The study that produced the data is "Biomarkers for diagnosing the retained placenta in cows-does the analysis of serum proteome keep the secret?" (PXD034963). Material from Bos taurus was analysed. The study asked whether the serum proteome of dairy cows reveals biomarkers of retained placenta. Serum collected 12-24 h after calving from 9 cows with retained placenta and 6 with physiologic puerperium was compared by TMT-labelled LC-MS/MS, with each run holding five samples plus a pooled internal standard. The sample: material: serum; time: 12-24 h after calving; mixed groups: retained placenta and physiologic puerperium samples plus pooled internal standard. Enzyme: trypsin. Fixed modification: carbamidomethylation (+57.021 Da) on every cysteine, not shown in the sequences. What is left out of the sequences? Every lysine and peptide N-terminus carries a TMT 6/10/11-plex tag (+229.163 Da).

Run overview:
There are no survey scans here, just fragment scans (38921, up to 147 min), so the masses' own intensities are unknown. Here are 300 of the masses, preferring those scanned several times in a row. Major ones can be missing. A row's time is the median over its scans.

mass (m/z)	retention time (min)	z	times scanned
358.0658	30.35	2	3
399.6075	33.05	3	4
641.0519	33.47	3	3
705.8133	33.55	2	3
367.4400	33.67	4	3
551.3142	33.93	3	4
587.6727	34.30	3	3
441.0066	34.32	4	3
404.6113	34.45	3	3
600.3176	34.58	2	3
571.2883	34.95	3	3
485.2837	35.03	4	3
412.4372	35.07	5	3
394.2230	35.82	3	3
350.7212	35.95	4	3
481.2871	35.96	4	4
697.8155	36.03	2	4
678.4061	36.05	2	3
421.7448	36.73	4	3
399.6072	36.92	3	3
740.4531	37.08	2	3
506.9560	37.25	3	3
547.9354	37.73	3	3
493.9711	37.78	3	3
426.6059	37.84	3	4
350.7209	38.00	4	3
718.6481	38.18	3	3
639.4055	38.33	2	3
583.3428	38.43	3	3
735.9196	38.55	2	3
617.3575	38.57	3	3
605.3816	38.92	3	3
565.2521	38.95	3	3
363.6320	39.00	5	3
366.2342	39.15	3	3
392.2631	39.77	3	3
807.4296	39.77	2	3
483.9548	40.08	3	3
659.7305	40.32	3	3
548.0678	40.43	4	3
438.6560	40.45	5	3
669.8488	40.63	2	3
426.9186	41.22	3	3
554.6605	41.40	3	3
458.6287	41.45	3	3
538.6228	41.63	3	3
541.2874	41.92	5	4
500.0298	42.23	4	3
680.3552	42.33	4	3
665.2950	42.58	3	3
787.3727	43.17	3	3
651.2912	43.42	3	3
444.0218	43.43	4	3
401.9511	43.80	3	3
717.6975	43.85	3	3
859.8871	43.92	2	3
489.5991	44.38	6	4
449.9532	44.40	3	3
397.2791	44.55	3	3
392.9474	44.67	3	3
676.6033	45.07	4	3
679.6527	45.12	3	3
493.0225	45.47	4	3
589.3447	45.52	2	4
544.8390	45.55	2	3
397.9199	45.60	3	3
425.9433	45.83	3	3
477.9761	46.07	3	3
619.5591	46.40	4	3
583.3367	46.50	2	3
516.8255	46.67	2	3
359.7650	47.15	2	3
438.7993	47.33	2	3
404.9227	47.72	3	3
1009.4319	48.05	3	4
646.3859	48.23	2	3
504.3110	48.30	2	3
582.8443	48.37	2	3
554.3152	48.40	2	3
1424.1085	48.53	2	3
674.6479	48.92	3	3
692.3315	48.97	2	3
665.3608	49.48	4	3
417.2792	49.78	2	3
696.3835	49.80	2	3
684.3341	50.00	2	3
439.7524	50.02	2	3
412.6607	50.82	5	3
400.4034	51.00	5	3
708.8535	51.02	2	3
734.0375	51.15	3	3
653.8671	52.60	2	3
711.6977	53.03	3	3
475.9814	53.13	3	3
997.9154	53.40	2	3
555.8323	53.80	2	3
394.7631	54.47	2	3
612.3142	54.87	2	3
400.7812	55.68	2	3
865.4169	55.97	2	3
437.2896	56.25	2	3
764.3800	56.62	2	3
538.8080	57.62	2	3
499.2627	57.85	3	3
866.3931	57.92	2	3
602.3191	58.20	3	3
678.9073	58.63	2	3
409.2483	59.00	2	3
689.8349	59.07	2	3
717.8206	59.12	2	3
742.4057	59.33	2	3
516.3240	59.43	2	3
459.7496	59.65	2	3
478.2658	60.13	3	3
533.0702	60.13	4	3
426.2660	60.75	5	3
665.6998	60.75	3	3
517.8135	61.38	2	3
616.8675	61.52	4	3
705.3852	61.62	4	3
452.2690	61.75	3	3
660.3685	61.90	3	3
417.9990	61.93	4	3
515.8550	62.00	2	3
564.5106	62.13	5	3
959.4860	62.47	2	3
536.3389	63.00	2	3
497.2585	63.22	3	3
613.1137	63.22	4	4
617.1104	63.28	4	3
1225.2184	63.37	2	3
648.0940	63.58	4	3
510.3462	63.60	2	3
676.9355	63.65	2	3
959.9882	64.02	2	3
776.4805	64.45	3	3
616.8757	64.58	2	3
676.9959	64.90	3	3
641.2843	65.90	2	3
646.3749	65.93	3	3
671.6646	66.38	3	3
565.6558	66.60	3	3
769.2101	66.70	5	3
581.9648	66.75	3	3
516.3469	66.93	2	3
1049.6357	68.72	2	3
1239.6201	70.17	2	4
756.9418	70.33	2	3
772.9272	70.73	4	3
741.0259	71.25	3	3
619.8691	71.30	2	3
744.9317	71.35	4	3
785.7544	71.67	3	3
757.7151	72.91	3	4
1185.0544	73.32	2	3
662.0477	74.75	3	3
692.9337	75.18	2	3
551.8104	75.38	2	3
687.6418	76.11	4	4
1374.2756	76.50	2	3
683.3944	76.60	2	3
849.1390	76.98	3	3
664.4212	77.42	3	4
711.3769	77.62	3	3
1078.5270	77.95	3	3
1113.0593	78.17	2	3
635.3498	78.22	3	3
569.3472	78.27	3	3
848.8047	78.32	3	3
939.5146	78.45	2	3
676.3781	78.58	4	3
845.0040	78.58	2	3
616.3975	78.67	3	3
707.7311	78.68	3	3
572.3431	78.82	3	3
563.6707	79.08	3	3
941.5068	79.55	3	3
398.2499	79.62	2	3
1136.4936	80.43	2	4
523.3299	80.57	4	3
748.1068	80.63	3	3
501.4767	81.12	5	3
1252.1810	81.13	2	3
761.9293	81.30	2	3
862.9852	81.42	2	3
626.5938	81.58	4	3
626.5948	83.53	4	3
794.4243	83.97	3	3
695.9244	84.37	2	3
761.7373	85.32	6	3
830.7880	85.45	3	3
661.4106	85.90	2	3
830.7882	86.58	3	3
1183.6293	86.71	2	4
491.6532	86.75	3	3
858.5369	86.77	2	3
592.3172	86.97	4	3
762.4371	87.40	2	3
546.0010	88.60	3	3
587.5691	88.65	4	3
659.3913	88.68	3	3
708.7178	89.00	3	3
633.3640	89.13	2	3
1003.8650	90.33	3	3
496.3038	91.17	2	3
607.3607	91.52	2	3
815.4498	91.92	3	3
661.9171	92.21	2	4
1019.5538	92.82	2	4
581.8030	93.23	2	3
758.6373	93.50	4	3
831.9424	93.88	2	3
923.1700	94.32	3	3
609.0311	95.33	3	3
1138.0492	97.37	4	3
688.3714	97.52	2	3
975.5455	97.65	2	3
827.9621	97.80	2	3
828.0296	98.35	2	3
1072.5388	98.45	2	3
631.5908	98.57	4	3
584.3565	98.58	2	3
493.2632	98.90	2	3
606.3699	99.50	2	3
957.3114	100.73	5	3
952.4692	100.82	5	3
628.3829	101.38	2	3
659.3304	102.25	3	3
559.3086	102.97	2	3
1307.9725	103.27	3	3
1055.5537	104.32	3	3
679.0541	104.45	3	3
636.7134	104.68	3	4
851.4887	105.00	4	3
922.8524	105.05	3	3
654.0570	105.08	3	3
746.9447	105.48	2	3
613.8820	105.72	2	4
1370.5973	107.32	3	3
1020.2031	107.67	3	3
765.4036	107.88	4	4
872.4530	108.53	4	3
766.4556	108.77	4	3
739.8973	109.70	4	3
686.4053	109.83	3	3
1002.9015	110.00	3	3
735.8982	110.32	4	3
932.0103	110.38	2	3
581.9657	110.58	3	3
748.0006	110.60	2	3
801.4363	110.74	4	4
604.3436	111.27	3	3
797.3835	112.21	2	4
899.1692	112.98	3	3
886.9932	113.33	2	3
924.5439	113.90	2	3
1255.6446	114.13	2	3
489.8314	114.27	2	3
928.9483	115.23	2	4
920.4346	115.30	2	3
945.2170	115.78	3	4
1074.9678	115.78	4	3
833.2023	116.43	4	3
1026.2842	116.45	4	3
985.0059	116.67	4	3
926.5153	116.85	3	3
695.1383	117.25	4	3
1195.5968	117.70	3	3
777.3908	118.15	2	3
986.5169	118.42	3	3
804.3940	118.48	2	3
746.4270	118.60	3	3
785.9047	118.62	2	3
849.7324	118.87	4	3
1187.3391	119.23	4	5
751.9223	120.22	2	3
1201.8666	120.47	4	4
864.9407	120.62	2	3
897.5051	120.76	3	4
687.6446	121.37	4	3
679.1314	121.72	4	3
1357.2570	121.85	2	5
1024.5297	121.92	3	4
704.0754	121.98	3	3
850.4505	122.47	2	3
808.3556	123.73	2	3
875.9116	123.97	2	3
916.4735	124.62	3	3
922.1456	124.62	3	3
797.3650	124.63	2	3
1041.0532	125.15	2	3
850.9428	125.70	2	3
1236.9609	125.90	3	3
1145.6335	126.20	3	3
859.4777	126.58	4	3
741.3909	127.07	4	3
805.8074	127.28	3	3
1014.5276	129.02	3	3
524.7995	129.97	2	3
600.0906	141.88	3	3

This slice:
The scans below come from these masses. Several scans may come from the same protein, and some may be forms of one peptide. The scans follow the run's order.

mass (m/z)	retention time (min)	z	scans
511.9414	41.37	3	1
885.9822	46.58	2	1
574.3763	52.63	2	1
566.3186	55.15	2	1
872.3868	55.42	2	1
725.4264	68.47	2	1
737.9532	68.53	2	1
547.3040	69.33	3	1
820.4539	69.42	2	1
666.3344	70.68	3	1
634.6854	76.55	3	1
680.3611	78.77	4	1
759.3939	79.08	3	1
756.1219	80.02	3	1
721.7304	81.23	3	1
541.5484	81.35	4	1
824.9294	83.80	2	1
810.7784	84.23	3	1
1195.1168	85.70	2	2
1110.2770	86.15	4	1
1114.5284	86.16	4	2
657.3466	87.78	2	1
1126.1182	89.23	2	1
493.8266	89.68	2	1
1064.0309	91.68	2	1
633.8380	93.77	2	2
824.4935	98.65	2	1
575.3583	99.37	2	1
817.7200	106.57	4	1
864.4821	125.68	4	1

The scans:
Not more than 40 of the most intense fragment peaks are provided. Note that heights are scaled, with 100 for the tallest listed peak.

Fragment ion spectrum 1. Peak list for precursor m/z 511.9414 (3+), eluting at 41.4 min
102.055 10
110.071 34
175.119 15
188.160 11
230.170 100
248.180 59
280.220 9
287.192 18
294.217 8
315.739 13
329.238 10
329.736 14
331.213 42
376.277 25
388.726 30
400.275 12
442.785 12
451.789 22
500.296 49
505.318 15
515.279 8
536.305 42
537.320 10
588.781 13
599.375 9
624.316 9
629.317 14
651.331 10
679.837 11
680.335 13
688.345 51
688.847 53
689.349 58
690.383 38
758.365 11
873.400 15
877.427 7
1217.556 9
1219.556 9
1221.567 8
Interpreted peaks:
376.277 → y1 +K
505.318 → y2 +E
331.213 → y3++ +R
388.726 → y4++ +D
624.316 → y8++
287.192 → b1 +G
515.279 → b3 +PM
629.317 → b4 +N
758.365 → b5 +E
873.400 → b6 +D
102.055 → imm. E
230.170 → cleaved tag
Best match: GPMNEDREK [99%]
Source protein: Pregnancy zone protein (LOC506828, F1MJK3)

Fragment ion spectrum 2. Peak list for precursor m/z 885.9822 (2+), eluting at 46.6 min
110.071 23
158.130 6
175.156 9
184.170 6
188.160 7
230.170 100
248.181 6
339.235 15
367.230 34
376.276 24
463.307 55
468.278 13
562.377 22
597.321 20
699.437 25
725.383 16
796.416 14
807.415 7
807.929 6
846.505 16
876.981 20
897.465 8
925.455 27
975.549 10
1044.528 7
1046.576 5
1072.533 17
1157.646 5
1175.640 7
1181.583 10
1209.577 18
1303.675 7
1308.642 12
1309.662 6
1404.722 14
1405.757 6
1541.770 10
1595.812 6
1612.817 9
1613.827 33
Interpreted peaks:
376.276 → y1 +K
463.307 → y2 +S
562.377 → y3 +V
699.437 → y4 +H
846.505 → y5 +F
975.549 → y6 +E
1046.576 → y7 +A
1303.675 → y9 +EQ
1404.722 → y10 +T
367.230 → b1 +H
468.278 → b2 +T
597.321 → b3 +E
725.383 → b4 +Q
796.416 → b5 +A
925.455 → b6 +E
1072.533 → b7 +F
1209.577 → b8 +H
1308.642 → b9 +V
339.235 → a1
897.465 → a6
1044.528 → a7
876.981 → parent-H2O++
110.071 → imm. H
230.170 → cleaved tag
Best match: HTEQAEFHVSK [99%]
Source protein: Serpin A3-5 (SERPINA3-5, A2I7N1)

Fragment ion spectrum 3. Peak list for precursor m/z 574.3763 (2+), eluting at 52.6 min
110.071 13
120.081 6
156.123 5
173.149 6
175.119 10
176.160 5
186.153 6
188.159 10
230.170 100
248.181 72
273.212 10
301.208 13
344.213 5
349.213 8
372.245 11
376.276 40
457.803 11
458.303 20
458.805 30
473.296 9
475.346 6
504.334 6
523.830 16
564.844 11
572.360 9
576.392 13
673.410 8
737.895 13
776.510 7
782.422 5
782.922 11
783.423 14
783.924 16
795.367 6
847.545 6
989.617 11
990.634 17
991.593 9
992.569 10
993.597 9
Interpreted peaks:
376.276 → y1 +K
475.346 → y2 +V
576.392 → y3 +T
776.510 → y5 +TV
847.545 → y6 +A
301.208 → b1 +A
372.245 → b2 +A
473.296 → b3 +T
572.360 → b4 +V
673.410 → b5 +T
273.212 → a1
230.170 → cleaved tag
Best match: AATVTVK [99%]
Source protein: Pregnancy zone protein (LOC506828, F1MJK3)

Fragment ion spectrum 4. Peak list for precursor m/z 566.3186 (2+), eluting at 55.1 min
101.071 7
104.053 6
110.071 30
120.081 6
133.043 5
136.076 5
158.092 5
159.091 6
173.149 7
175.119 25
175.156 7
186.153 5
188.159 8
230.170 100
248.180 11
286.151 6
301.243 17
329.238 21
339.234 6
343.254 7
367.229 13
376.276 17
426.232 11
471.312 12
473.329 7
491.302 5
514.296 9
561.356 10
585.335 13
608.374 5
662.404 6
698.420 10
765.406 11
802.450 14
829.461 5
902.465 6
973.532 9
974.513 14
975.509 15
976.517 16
Interpreted peaks:
175.119 → y1 +R
765.406 → y6
367.229 → b1 +H
514.296 → b2 +F
585.335 → b3 +A
698.420 → b4 +L
829.461 → b5 +M
158.092 → y1-NH3
286.151 → y2-NH3
339.234 → a1
101.071 → imm. Q
104.053 → imm. M
110.071 → imm. H
120.081 → imm. F
230.170 → cleaved tag
Best match: HFALMQR [99%]
Source protein: Vitronectin (VTN, Q3ZBS7)

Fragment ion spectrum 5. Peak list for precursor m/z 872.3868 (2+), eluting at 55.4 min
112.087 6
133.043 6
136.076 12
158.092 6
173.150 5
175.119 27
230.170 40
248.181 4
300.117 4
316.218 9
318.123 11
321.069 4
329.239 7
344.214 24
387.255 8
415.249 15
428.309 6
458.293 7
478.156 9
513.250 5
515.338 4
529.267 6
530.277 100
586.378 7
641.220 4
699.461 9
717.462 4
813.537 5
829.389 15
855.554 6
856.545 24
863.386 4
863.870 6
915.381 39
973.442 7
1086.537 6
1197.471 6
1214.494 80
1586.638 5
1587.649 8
Interpreted peaks:
175.119 → y1 +R
915.381 → y7
1214.494 → y10 +PSD
344.214 → b1 +N
415.249 → b2 +A
530.277 → b3 +D
829.389 → b6 +PSD
973.442 → b8 +SG
1086.537 → b9 +L
158.092 → y1-NH3
318.123 → y2-NH3
478.156 → y3-NH3
641.220 → y4-NH3
1197.471 → y10-NH3
513.250 → b3-NH3
316.218 → a1
387.255 → a2
863.386 → parent-H2O++
863.870 → parent-NH3++
300.117 → DPS internal
321.069 → CC internal
112.087 → imm. R-NH3
133.043 → imm. C(cam)
136.076 → imm. Y
230.170 → cleaved tag
Best match: NADPSDSGLYCCR [99%]
Source protein: Hepatitis A virus cellular receptor 1 (MGC137099, Q2KII3)

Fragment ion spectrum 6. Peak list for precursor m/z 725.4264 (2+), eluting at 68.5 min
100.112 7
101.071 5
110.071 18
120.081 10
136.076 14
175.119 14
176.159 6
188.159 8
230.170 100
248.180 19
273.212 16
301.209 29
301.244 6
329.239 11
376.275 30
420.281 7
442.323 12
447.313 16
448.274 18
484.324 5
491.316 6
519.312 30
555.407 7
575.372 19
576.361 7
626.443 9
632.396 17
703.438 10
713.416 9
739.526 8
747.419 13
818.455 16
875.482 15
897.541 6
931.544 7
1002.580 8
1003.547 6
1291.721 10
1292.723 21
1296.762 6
Interpreted peaks:
376.275 → y1 +K
447.313 → y2 +A
575.372 → y3 +Q
747.419 → y5 +GD
818.455 → y6 +A
931.544 → y7 +L
1002.580 → y8 +A
301.209 → b1 +A
448.274 → b2 +F
519.312 → b3 +A
632.396 → b4 +L
703.438 → b5 +A
875.482 → b7 +GD
1003.547 → b8 +Q
273.212 → a1
420.281 → a2
491.316 → a3
101.071 → imm. Q
120.081 → imm. F
230.170 → cleaved tag
Best match: AFALAGDQAK [99%]
Source protein: Pregnancy zone protein (LOC506828, F1MJK3)

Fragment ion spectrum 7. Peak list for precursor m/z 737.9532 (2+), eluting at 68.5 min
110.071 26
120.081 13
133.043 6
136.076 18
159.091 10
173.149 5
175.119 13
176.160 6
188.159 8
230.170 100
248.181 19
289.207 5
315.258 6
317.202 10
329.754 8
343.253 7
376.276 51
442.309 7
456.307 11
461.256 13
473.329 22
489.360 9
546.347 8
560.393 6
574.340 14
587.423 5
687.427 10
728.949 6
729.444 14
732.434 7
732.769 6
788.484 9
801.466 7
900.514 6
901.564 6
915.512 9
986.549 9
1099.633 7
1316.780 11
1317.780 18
Interpreted peaks:
376.276 → y1 +K
489.360 → y2 +I
560.393 → y3 +A
788.484 → y5 +NN
901.564 → y6 +L
317.202 → b1 +S
461.256 → b3 +GS
574.340 → b4 +L
687.427 → b5 +L
801.466 → b6 +N
915.512 → b7 +N
986.549 → b8 +A
1099.633 → b9 +I
289.207 → a1
546.347 → a4
728.949 → parent-H2O++
729.444 → parent-NH3++
230.170 → cleaved tag
Best match: SGSLLNNAIK [99%]
Source protein: Pregnancy zone protein (LOC506828, F1MJK3)

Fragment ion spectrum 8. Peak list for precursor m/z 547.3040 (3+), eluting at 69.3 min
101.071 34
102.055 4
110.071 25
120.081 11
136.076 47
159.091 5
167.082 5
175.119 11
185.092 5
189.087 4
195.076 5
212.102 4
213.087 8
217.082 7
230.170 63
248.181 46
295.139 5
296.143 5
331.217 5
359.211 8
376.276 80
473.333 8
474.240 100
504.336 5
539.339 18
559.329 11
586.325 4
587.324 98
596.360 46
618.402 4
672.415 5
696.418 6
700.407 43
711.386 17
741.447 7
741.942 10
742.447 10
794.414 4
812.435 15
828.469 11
Interpreted peaks:
376.276 → y1 +K
539.339 → y2 +Y
596.360 → y3 +G
711.386 → y4 +D
812.435 → y5 +T
359.211 → b1 +E
474.240 → b2 +D
587.324 → b3 +I
700.407 → b4 +I
828.469 → b5 +Q
331.217 → a1
559.329 → a3
672.415 → a4
189.087 → TD-CO internal
217.082 → TD internal
101.071 → imm. Q
102.055 → imm. E
136.076 → imm. Y
230.170 → cleaved tag
Best match: EDIIQTDGYK [99%]
Source protein: Hepatitis A virus cellular receptor 1 (MGC137099, Q2KII3)

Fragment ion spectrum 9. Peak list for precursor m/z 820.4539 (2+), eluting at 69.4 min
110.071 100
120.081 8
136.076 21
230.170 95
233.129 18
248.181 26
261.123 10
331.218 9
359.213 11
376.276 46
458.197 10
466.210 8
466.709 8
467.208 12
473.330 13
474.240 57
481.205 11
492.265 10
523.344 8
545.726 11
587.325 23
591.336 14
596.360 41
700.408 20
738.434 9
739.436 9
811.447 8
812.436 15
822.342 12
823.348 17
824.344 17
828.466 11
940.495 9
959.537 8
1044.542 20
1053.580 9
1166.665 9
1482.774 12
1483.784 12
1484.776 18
The same neutral mass as scan 8, at another charge and at about the same time. The peaks in common include scan 8's b1, b2, b3, b4, b5, y1, y3 and y5.
Interpreted peaks:
376.276 → y1 +K
596.360 → y3 +GY
812.436 → y5 +TD
940.495 → y6 +Q
1053.580 → y7 +I
1166.665 → y8 +I
359.213 → b1 +E
474.240 → b2 +D
587.325 → b3 +I
700.408 → b4 +I
828.466 → b5 +Q
1044.542 → b7 +TD
331.218 → a1
811.447 → parent-H2O++
136.076 → imm. Y
230.170 → cleaved tag
Best match: EDIIQTDGYK [99%]
Source protein: Hepatitis A virus cellular receptor 1 (MGC137099, Q2KII3)

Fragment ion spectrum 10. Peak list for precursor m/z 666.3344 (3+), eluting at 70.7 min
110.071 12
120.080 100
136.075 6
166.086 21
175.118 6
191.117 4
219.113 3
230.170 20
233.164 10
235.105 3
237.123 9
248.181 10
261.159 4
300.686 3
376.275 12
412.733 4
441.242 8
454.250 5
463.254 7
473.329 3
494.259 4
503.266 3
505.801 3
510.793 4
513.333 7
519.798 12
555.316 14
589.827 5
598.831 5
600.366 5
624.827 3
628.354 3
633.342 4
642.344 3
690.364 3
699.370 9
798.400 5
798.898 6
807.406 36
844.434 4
Interpreted peaks:
166.086 → y1 +F
237.123 → y2 +A
600.366 → b3 +RVD
300.686 → b3++
412.733 → b5++ +SH
463.254 → b6++ +T
519.798 → b7++ +L
555.316 → b8++ +A
598.831 → b9++ +S
642.344 → b10++ +S
699.370 → b11++ +N
807.406 → b13++ +TD
219.113 → y2-H2O
454.250 → b6-H2O++
510.793 → b7-H2O++
589.827 → b9-H2O++
633.342 → b10-H2O++
690.364 → b11-H2O++
798.400 → b13-H2O++
798.898 → b13-NH3++
110.071 → imm. H
120.080 → imm. F
230.170 → cleaved tag
Best match: RVDSHTLASSNTDFAF [99%]
Source protein: Serpin A3-5 (SERPINA3-5, A2I7N1)

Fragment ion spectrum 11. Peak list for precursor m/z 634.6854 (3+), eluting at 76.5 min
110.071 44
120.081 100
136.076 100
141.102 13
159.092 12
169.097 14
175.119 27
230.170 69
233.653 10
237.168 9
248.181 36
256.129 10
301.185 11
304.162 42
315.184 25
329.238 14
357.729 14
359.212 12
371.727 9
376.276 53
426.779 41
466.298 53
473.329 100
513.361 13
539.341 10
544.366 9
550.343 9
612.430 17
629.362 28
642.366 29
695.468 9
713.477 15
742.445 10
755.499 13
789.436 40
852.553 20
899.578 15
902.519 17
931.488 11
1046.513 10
Interpreted peaks:
175.119 → y1 +R
304.162 → y2 +E
931.488 → y8
1046.513 → y9 +N[+0.9840]
329.238 → b1 +V
466.298 → b2 +H
233.653 → b2++
629.362 → b3 +Y
315.184 → b3++
742.445 → b4 +I
371.727 → b4++
110.071 → imm. H
136.076 → imm. Y
230.170 → cleaved tag
Best match: VHYILN[+0.9840]GQILTDER picked at isotope +1 [90%]
Source protein: Pregnancy zone protein (LOC506828, F1MJK3)

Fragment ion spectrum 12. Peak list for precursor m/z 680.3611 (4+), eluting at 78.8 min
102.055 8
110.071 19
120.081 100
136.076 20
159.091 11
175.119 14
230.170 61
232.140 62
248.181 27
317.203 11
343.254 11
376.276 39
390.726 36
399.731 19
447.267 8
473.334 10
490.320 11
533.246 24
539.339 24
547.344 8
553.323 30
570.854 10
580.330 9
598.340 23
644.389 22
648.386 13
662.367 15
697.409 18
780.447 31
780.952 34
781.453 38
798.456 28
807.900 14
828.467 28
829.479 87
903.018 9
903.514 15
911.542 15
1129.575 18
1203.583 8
Interpreted peaks:
376.276 → y1 +K
539.339 → y2 +Y
807.900 → b13++
110.071 → imm. H
120.081 → imm. F
136.076 → imm. Y
230.170 → cleaved tag
Best match: RVDSHTLASSN[+0.9840]TDFAFSLYK [45%]
Source protein: Serpin A3-5 (SERPINA3-5, A2I7N1), if the peptide is right

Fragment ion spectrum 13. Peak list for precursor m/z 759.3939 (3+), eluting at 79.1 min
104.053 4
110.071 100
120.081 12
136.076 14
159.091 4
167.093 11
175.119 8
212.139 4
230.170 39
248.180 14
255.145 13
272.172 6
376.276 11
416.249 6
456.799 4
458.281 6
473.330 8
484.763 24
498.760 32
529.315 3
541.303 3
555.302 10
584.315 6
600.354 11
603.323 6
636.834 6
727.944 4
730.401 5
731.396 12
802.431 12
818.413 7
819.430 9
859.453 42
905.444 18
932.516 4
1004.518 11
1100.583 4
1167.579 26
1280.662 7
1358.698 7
Interpreted peaks:
175.119 → y1 +R
272.172 → y2 +P
603.323 → y5 +PSF
818.413 → y8 +GSA
905.444 → y9 +S
1004.518 → y10 +V
1167.579 → y11 +Y
1280.662 → y12 +I
458.281 → b2 +LD
529.315 → b3 +A
600.354 → b4 +A
731.396 → b5 +M
802.431 → b6 +A
859.453 → b7 +G
498.760 → b8++ +H
555.302 → b9++ +I
636.834 → b10++ +Y
255.145 → y2-NH3
104.053 → imm. M
110.071 → imm. H
120.081 → imm. F
136.076 → imm. Y
230.170 → cleaved tag
Best match: LDAAMAGHIYVSGSAPSFPR [99%]
Source protein: Vitronectin (VTN, Q3ZBS7)

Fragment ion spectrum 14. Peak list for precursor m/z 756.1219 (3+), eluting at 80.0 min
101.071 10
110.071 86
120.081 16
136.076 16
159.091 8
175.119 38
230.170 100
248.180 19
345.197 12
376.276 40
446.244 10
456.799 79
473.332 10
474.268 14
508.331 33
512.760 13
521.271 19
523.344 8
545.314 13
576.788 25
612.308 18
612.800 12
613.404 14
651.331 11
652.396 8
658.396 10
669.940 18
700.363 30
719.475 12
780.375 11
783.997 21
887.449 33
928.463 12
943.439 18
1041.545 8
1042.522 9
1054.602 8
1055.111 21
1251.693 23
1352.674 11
Interpreted peaks:
175.119 → y1 +R
474.268 → y4 +GIE
700.363 → y6 +PE
1251.693 → y11
345.197 → b1 +D
446.244 → b2 +T
545.314 → b3 +V
658.396 → b4 +I
508.331 → b5++ +K
613.404 → b7++ +PL
669.940 → b8++ +L
719.475 → b9++ +V
783.997 → b10++ +E
230.170 → cleaved tag
Best match: DTVIKPLLVEPEGIER [99%]
Source protein: Pregnancy zone protein (LOC506828, F1MJK3)
Likely co-fragmented peptide: FFTFDHQAVYECDK (3+, m/z 755.71): y1 376.276, y3 651.331, y4 780.375, b5 887.449, y5 943.439

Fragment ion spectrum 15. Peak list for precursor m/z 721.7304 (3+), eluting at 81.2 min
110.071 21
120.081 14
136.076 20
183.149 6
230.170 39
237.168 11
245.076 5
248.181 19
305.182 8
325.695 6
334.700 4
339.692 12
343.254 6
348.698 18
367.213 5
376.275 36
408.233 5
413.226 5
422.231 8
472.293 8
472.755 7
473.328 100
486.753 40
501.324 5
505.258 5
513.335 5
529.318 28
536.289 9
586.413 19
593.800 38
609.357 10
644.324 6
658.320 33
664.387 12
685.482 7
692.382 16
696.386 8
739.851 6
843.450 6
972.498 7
Interpreted peaks:
376.275 → y1 +K
473.328 → y2 +P
237.168 → y2++
586.413 → y3 +L
685.482 → y4 +V
343.254 → b1 +I
472.293 → b2 +E
609.357 → b3 +H
305.182 → b3++
696.386 → b4 +S
348.698 → b4++
843.450 → b5 +F
422.231 → b5++
972.498 → b6 +E
486.753 → b6++
536.289 → b7++ +V
593.800 → b8++ +D
658.320 → b9++ +E
739.851 → b10++ +Y
339.692 → b4-H2O++
413.226 → b5-H2O++
245.076 → DE internal
110.071 → imm. H
120.081 → imm. F
136.076 → imm. Y
230.170 → cleaved tag
Best match: IEHSFEVDEYVLPK [99%]
Source protein: Pregnancy zone protein (LOC506828, F1MJK3)

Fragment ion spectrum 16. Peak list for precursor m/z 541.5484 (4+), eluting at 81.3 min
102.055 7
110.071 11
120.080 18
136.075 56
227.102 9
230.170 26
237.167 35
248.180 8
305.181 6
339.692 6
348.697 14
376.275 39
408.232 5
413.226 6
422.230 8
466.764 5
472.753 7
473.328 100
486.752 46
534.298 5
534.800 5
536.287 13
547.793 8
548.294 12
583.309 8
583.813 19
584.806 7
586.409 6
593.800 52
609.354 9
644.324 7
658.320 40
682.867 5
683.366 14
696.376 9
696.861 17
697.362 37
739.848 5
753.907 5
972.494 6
The same neutral mass as scan 15, in a different charge state and at about the same time. Recurring here: scan 15's b7++, b8++, b9++, b10++, y1, y2, y2++ and y3.
Interpreted peaks:
376.275 → y1 +K
473.328 → y2 +P
237.167 → y2++
586.409 → y3 +L
609.354 → b3 +IEH
305.181 → b3++
348.697 → b4++ +S
422.230 → b5++ +F
972.494 → b6 +E
486.752 → b6++
536.287 → b7++ +V
593.800 → b8++ +D
658.320 → b9++ +E
739.848 → b10++ +Y
339.692 → b4-H2O++
413.226 → b5-H2O++
102.055 → imm. E
110.071 → imm. H
120.080 → imm. F
136.075 → imm. Y
230.170 → cleaved tag
Best match: IEHSFEVDEYVLPK [99%]
Source protein: Pregnancy zone protein (LOC506828, F1MJK3)

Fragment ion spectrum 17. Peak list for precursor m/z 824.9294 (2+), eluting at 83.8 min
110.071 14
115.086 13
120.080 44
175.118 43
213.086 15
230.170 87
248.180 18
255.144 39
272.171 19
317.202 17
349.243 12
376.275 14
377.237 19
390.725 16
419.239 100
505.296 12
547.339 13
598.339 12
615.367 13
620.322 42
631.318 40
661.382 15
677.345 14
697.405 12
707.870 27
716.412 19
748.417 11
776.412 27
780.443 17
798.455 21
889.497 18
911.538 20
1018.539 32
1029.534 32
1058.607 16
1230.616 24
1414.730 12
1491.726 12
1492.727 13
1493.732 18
Interpreted peaks:
175.118 → y1 +R
272.171 → y2 +P
419.239 → y3 +F
631.318 → y5 +PD
1029.534 → y9
377.237 → b1 +F
505.296 → b2 +Q
620.322 → b3 +D
677.345 → b4 +G
776.412 → b5 +V
889.497 → b6 +L
1018.539 → b7 +E
1230.616 → b9 +PD
255.144 → y2-NH3
349.243 → a1
748.417 → a5
213.086 → PD internal
120.080 → imm. F
230.170 → cleaved tag
Best match: FQDGVLEPDFPR [99%]
Source protein: Vitronectin (VTN, Q3ZBS7)
Likely co-fragmented peptide: SPPSVTLFPPSTEELNGNK (3+, m/z 824.78): y1 376.275, y3 547.339, b4 598.339, y4 661.382, b5 697.405, b6 798.455, b7 911.538, b8 1058.607, y11 1414.730

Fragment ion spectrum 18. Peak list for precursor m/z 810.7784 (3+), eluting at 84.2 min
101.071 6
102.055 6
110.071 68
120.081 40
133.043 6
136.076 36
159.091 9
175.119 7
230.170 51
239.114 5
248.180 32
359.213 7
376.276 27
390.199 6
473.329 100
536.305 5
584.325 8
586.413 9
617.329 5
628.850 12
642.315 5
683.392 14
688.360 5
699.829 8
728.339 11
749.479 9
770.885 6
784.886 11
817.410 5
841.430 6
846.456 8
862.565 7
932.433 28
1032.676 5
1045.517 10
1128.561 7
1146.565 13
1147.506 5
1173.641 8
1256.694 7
Interpreted peaks:
376.276 → y1 +K
473.329 → y2 +P
586.413 → y3 +I
749.479 → y4 +Y
862.565 → y5 +I
1032.676 → y7 +GI
390.199 → b1 +C
617.329 → b3 +IN
688.360 → b4 +A
817.410 → b5 +E
932.433 → b6 +D
1045.517 → b7 +I
1146.565 → b8 +T
642.315 → b9++ +H
699.829 → b10++ +N[+0.9840]
728.339 → b11++ +G
784.886 → b12++ +I
841.430 → b13++ +I
1128.561 → b8-H2O
239.114 → TH internal
102.055 → imm. E
110.071 → imm. H
133.043 → imm. C(cam)
136.076 → imm. Y
230.170 → cleaved tag
Best match: CINAEDITHN[+0.9840]GIIYIPK [98%]
Source protein: Pregnancy zone protein (LOC506828, F1MJK3)

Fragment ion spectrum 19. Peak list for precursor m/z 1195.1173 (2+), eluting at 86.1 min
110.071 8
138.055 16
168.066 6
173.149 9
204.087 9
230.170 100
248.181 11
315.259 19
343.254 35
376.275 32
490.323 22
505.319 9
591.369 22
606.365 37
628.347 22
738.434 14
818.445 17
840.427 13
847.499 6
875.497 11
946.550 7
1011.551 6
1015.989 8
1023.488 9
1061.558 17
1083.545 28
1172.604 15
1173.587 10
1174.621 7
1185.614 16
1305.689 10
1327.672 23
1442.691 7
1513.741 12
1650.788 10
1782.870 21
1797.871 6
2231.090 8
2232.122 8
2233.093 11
Interpreted peaks:
376.275 → y1 +K
505.319 → y2 +E
1023.488 → y15++
343.254 → b1 +I
490.323 → b2 +F
315.259 → a1
1185.614 → parent-H2O++
230.170 → cleaved tag
Best match: IFSMGYRGPMNEDREK picked at isotope +1 [70%]
Source protein: Pregnancy zone protein (LOC506828, F1MJK3), if the peptide is right

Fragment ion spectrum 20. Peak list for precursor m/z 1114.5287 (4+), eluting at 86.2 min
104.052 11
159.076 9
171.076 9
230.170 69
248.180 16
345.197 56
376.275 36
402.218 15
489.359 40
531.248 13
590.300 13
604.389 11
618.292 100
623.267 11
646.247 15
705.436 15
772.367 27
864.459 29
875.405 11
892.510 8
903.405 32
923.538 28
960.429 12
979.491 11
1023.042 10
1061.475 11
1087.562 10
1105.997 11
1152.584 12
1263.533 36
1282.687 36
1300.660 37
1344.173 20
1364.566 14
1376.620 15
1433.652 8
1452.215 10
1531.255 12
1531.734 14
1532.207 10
Interpreted peaks:
376.275 → y1 +K
489.359 → y2 +L
604.389 → y3 +D
705.436 → y4 +T
923.538 → y6 +AF
1282.687 → y9 +PFD
892.510 → y12++ +SGK
1023.042 → y14++ +TC
1087.562 → y15++ +E
402.218 → b2 +GD
618.292 → b4 +SE
772.367 → b6 +PG
903.405 → b7 +M
960.429 → b8 +G
1061.475 → b9 +T
1263.533 → b11 +SD
1376.620 → b12 +L
1433.652 → b13 +G
590.300 → a4
159.076 → GT internal
104.052 → imm. M
230.170 → cleaved tag
Best match: GDSEPGMGTSDLGTSESP[+15.9949]AEEETCSGKPFDAFTDLK picked at isotope +2 [99%]
Source protein: Vitronectin (VTN, Q3ZBS7)

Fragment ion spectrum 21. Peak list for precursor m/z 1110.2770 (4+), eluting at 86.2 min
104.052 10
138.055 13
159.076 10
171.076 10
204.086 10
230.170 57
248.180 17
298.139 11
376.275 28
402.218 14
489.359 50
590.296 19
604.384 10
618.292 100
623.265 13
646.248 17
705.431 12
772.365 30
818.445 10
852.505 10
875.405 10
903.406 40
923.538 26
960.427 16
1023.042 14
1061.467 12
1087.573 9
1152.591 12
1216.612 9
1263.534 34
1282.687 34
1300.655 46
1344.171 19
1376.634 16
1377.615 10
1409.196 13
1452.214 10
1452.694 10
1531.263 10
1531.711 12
Interpreted peaks:
376.275 → y1 +K
489.359 → y2 +L
604.384 → y3 +D
705.431 → y4 +T
852.505 → y5 +F
923.538 → y6 +A
1282.687 → y9 +PFD
1023.042 → y14++
1087.573 → y15++ +E
1216.612 → y17++ +EE
1300.655 → y19++ +PA
1344.171 → y20++ +S
1452.214 → y22++ +SE
402.218 → b2 +GD
618.292 → b4 +SE
772.365 → b6 +PG
903.406 → b7 +M
960.427 → b8 +G
1061.467 → b9 +T
1263.534 → b11 +SD
1376.634 → b12 +L
590.296 → a4
159.076 → GT internal
298.139 → PAE internal
104.052 → imm. M
230.170 → cleaved tag
Best match: GDSEPGMGTSDLGTSESPAEEETCSGKPFDAFTDLK picked at isotope +1 [99%]
Source protein: Vitronectin (VTN, Q3ZBS7)

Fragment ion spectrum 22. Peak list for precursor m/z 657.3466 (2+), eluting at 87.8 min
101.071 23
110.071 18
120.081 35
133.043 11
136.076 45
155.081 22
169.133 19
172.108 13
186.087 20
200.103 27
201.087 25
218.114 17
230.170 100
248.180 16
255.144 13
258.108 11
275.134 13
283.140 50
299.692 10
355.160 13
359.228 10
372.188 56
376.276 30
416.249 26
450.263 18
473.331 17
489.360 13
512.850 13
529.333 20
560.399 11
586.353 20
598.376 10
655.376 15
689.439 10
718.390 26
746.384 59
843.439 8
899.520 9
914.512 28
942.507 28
Interpreted peaks:
218.114 → y2 +QA
275.134 → y3 +G
372.188 → y4 +P
416.249 → b1 +W
529.333 → b2 +L
586.353 → b3 +G
746.384 → b4 +C
843.439 → b5 +P
942.507 → b6 +V
200.103 → y2-H2O
201.087 → y2-NH3
258.108 → y3-NH3
355.160 → y4-NH3
718.390 → a4
914.512 → a6
283.140 → PGQ internal
101.071 → imm. Q
133.043 → imm. C(cam)
230.170 → cleaved tag
Best match: WLGCPVPGQA [99%]
Source protein: Vitronectin (VTN, Q3ZBS7)

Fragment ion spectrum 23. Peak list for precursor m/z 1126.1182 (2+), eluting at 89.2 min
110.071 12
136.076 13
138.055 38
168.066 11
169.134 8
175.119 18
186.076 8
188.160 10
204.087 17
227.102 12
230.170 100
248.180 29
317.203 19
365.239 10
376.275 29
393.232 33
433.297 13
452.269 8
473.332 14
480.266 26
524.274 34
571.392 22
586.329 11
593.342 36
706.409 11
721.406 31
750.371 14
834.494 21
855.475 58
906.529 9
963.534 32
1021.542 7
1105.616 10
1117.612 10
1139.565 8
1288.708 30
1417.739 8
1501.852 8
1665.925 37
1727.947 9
Interpreted peaks:
376.275 → y1 +K
433.297 → y2 +G
706.409 → y4 +IC
906.529 → y6 +TV
1021.542 → y7 +D
1288.708 → y10 +PVA
1417.739 → y11 +E
317.203 → b1 +S
480.266 → b2 +Y
593.342 → b3 +I
721.406 → b4 +Q
834.494 → b5 +L
963.534 → b6 +E
452.269 → a2
1117.612 → parent-NH3++
136.076 → imm. Y
230.170 → cleaved tag
Best match: SYIQLEPVADTVICGK [90%]
Source protein: Pregnancy zone protein (LOC506828, F1MJK3)

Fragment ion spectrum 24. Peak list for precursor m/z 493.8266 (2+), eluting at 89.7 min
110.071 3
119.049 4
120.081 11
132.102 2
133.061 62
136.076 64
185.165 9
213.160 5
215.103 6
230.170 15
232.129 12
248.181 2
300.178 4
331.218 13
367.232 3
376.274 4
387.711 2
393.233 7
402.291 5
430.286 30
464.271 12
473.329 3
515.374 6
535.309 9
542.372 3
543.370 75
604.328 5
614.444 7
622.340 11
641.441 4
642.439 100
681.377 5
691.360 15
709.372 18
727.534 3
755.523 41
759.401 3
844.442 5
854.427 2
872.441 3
Interpreted peaks:
133.061 → y1 +N
232.129 → y2 +V
331.218 → b1 +T
430.286 → b2 +V
543.370 → b3 +L
642.439 → b4 +V
755.523 → b5 +L
215.103 → y2-NH3
402.291 → a2
515.374 → a3
614.444 → a4
185.165 → VL-CO internal
213.160 → VL internal
230.170 → cleaved tag
Best match: TVLVLVN [99%]
Source protein: Serpin A3-5 (SERPINA3-5, A2I7N1) (or a close relative)

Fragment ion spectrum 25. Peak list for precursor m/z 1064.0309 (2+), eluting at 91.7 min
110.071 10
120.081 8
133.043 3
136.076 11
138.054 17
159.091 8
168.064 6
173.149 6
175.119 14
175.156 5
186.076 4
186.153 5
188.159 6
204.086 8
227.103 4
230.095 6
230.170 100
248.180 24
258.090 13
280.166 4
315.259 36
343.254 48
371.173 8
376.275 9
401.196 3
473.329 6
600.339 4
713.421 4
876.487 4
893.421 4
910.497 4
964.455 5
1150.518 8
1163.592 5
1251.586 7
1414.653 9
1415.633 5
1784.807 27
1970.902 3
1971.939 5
Interpreted peaks:
175.119 → y1 +R
964.455 → y8
1150.518 → y10 +GE
1251.586 → y11 +T
1414.653 → y12 +Y
1784.807 → y15 +PCL
343.254 → b1 +L
600.339 → b3 +PC
713.421 → b4 +L
876.487 → b5 +Y
1163.592 → b8 +TGE
401.196 → y3-NH3
315.259 → a1
230.095 → PC-CO internal
258.090 → PC internal
371.173 → PCL internal
133.043 → imm. C(cam)
136.076 → imm. Y
159.091 → imm. W
230.170 → cleaved tag
Best match: LPCLYTGEITTACWGR [90%]
Source protein: Hepatitis A virus cellular receptor 1 (MGC137099, Q2KII3)

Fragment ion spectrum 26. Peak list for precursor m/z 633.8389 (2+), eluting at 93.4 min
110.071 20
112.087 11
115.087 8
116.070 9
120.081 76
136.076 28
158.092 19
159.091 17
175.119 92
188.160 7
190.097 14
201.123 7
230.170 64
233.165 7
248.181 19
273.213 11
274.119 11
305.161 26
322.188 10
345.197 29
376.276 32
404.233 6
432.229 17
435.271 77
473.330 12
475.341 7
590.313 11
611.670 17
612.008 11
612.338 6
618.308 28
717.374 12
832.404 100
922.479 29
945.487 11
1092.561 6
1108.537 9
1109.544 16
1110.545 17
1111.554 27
Interpreted peaks:
175.119 → y1 +R
322.188 → y2 +F
435.271 → y3 +I
922.479 → y7
345.197 → b1 +D
432.229 → b2 +S
618.308 → b3 +W
717.374 → b4 +V
832.404 → b5 +D
945.487 → b6 +I
1092.561 → b7 +F
158.092 → y1-NH3
305.161 → y2-NH3
404.233 → a2
590.313 → a3
274.119 → SW internal
112.087 → imm. R-NH3
120.081 → imm. F
159.091 → imm. W
230.170 → cleaved tag
Best match: DSWVDIFR [99%]
Source protein: Vitronectin (VTN, Q3ZBS7)

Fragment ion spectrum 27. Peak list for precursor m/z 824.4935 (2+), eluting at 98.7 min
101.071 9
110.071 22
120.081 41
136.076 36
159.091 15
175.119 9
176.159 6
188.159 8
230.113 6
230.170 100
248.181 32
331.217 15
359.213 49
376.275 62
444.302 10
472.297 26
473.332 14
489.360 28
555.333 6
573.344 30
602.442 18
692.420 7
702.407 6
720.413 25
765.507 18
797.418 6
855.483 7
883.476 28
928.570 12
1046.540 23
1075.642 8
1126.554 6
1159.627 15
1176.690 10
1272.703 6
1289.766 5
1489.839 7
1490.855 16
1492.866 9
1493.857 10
Interpreted peaks:
376.275 → y1 +K
489.360 → y2 +I
602.442 → y3 +L
765.507 → y4 +Y
928.570 → y5 +Y
1075.642 → y6 +F
1176.690 → y7 +T
1289.766 → y8 +L
359.213 → b1 +E
472.297 → b2 +L
573.344 → b3 +T
720.413 → b4 +F
883.476 → b5 +Y
1046.540 → b6 +Y
1159.627 → b7 +L
1272.703 → b8 +I
555.333 → b3-H2O
702.407 → b4-H2O
331.217 → a1
444.302 → a2
692.420 → a4
855.483 → a5
120.081 → imm. F
136.076 → imm. Y
230.170 → cleaved tag
Best match: ELTFYYLIK [99%]
Source protein: Pregnancy zone protein (LOC506828, F1MJK3)

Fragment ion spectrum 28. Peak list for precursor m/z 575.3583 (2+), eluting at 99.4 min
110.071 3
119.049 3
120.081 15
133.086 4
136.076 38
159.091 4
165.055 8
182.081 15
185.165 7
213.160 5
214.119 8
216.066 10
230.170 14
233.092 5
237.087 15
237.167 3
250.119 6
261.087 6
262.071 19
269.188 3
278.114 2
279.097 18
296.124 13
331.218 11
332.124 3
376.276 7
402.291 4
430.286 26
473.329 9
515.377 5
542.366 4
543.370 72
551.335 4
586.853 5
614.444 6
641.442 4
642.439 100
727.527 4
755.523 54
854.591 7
Against scan 24, the neutral mass is about 163.06 Da heavier. Recurring here: scan 24's b1, b2, b3, b4 and b5. Shifted by that mass: that scan's y1 to 296.124 (y2 here).
Interpreted peaks:
182.081 → y1 +Y
296.124 → y2 +N
331.218 → b1 +T
430.286 → b2 +V
543.370 → b3 +L
642.439 → b4 +V
755.523 → b5 +L
854.591 → b6 +V
278.114 → y2-H2O
279.097 → y2-NH3
402.291 → a2
515.377 → a3
614.444 → a4
727.527 → a5
185.165 → VL-CO internal
213.160 → VL internal
214.119 → VN internal
136.076 → imm. Y
230.170 → cleaved tag
Best match: TVLVLVNY [99%]
Source protein: Serpin A3-5 (SERPINA3-5, A2I7N1)

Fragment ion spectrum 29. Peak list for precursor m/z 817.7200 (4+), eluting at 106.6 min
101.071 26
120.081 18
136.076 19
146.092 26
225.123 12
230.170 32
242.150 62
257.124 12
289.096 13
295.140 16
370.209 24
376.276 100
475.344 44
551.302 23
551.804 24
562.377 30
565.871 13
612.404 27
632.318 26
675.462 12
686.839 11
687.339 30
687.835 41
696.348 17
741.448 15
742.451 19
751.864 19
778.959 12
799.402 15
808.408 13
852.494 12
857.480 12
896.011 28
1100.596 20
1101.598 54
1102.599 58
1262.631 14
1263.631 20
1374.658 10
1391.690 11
Interpreted peaks:
376.276 → y1 +K
475.344 → y2 +V
562.377 → y3 +S
675.462 → y4 +L
565.871 → b6++
778.959 → b10++
852.494 → b11++ +F
896.011 → b12++ +S
101.071 → imm. Q
120.081 → imm. F
136.076 → imm. Y
230.170 → cleaved tag
Best match: SVLLMKPEAEFSPQSVYN[+0.9840]LLSVK [45%] or SVLLMKPEAEFSPQSVYNLLSVK picked at isotope +1 [30%] or SVLLMKPEAEFSPQ[+0.9840]SVYNLLSVK [5%]
Source protein: Pregnancy zone protein (LOC506828, F1MJK3)

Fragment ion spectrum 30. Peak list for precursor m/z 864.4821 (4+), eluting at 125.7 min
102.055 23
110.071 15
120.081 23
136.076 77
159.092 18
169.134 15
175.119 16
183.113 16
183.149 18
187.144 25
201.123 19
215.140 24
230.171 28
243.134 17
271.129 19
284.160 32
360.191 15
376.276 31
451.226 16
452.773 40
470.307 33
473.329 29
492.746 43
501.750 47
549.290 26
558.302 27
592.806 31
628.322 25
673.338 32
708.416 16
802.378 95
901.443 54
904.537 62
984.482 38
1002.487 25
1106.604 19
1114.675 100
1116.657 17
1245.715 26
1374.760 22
Interpreted peaks:
175.119 → y1 +R
558.302 → b4
673.338 → b5 +D
802.378 → b6 +E
901.443 → b7 +V
1002.487 → b8 +T
984.482 → b8-H2O
102.055 → imm. E
110.071 → imm. H
136.076 → imm. Y
230.171 → cleaved tag
Best match: GGVDDEVTLSAYITIALLEMPLLVTHSIVR [60%]
Source protein: Pregnancy zone protein (LOC506828, F1MJK3), if the peptide is right

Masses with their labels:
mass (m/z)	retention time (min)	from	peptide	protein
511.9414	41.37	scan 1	GPMNEDREK	Pregnancy zone protein (F1MJK3)
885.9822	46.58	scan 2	HTEQAEFHVSK	SERPINA3-5
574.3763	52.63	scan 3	AATVTVK	Pregnancy zone protein (F1MJK3)
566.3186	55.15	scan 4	HFALMQR	VTN
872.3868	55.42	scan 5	NADPSDSGLYCCR	Hepatitis A virus cellular receptor 1 (Q2KII3)
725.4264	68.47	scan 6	AFALAGDQAK	Pregnancy zone protein (F1MJK3)
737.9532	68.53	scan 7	SGSLLNNAIK	Pregnancy zone protein (F1MJK3)
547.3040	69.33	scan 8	EDIIQTDGYK	Hepatitis A virus cellular receptor 1 (Q2KII3)
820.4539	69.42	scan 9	EDIIQTDGYK	Hepatitis A virus cellular receptor 1 (Q2KII3)
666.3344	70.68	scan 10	RVDSHTLASSNTDFAF	SERPINA3-5
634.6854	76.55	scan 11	VHYILN[+0.9840]GQILTDER picked at isotope +1	Pregnancy zone protein (F1MJK3)
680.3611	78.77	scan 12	RVDSHTLASSN[+0.9840]TDFAFSLYK (only a guess)	SERPINA3-5, if the peptide is right
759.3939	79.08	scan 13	LDAAMAGHIYVSGSAPSFPR	VTN
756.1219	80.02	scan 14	DTVIKPLLVEPEGIER	Pregnancy zone protein (F1MJK3)
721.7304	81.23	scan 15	IEHSFEVDEYVLPK	Pregnancy zone protein (F1MJK3)
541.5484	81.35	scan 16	IEHSFEVDEYVLPK	Pregnancy zone protein (F1MJK3)
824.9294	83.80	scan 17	FQDGVLEPDFPR	VTN
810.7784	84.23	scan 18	CINAEDITHN[+0.9840]GIIYIPK	Pregnancy zone protein (F1MJK3)
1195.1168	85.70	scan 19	IFSMGYRGPMNEDREK picked at isotope +1 (uncertain)	Pregnancy zone protein (F1MJK3), if the peptide is right
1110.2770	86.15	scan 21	GDSEPGMGTSDLGTSESPAEEETCSGKPFDAFTDLK picked at isotope +1	VTN
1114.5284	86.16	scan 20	GDSEPGMGTSDLGTSESP[+15.9949]AEEETCSGKPFDAFTDLK picked at isotope +2	VTN
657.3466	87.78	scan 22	WLGCPVPGQA	VTN
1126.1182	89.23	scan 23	SYIQLEPVADTVICGK	Pregnancy zone protein (F1MJK3)
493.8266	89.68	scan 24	TVLVLVN	SERPINA3-5 (or a close relative)
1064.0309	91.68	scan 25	LPCLYTGEITTACWGR	Hepatitis A virus cellular receptor 1 (Q2KII3)
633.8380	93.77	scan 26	DSWVDIFR	VTN
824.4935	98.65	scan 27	ELTFYYLIK	Pregnancy zone protein (F1MJK3)
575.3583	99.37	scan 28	TVLVLVNY	SERPINA3-5
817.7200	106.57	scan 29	SVLLMKPEAEFSPQSVYN[+0.9840]LLSVK (modification uncertain)	Pregnancy zone protein (F1MJK3)
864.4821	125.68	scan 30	GGVDDEVTLSAYITIALLEMPLLVTHSIVR (uncertain)	Pregnancy zone protein (F1MJK3), if the peptide is right

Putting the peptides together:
- Scans 1, 3, 6, 7, 11, 14, 15, 16, 18, 23, 27 and 29: 11 peptides of Pregnancy zone protein (LOC506828, F1MJK3). These scans cover residues 210-223, 453-468, 474-496, 599-621, 630-655, 912-927, 1098-1107, 1167-1176 and 1289-1295 of its 1491 residues. Scans 19 and 30 may belong here too.
- Scans 2, 10, 24 and 28: 4 peptides of Serpin A3-5 (SERPINA3-5, A2I7N1). These scans cover residues 37-52, 197-204 and 219-229 of its 411 residues. 1 of the peptides could also come from a close relative. Scan 12 may belong here too.
- Scans 4, 13, 17, 20, 21, 22 and 26: 6 peptides of Vitronectin (VTN, Q3ZBS7). These scans cover residues 129-164, 226-237, 300-314, 342-361 and 467-476 of its 476 residues.
- Scans 5, 8, 9 and 25: 3 peptides of Hepatitis A virus cellular receptor 1 (MGC137099, Q2KII3). These scans cover residues 34-49, 59-68 and 94-106 of its 131 residues.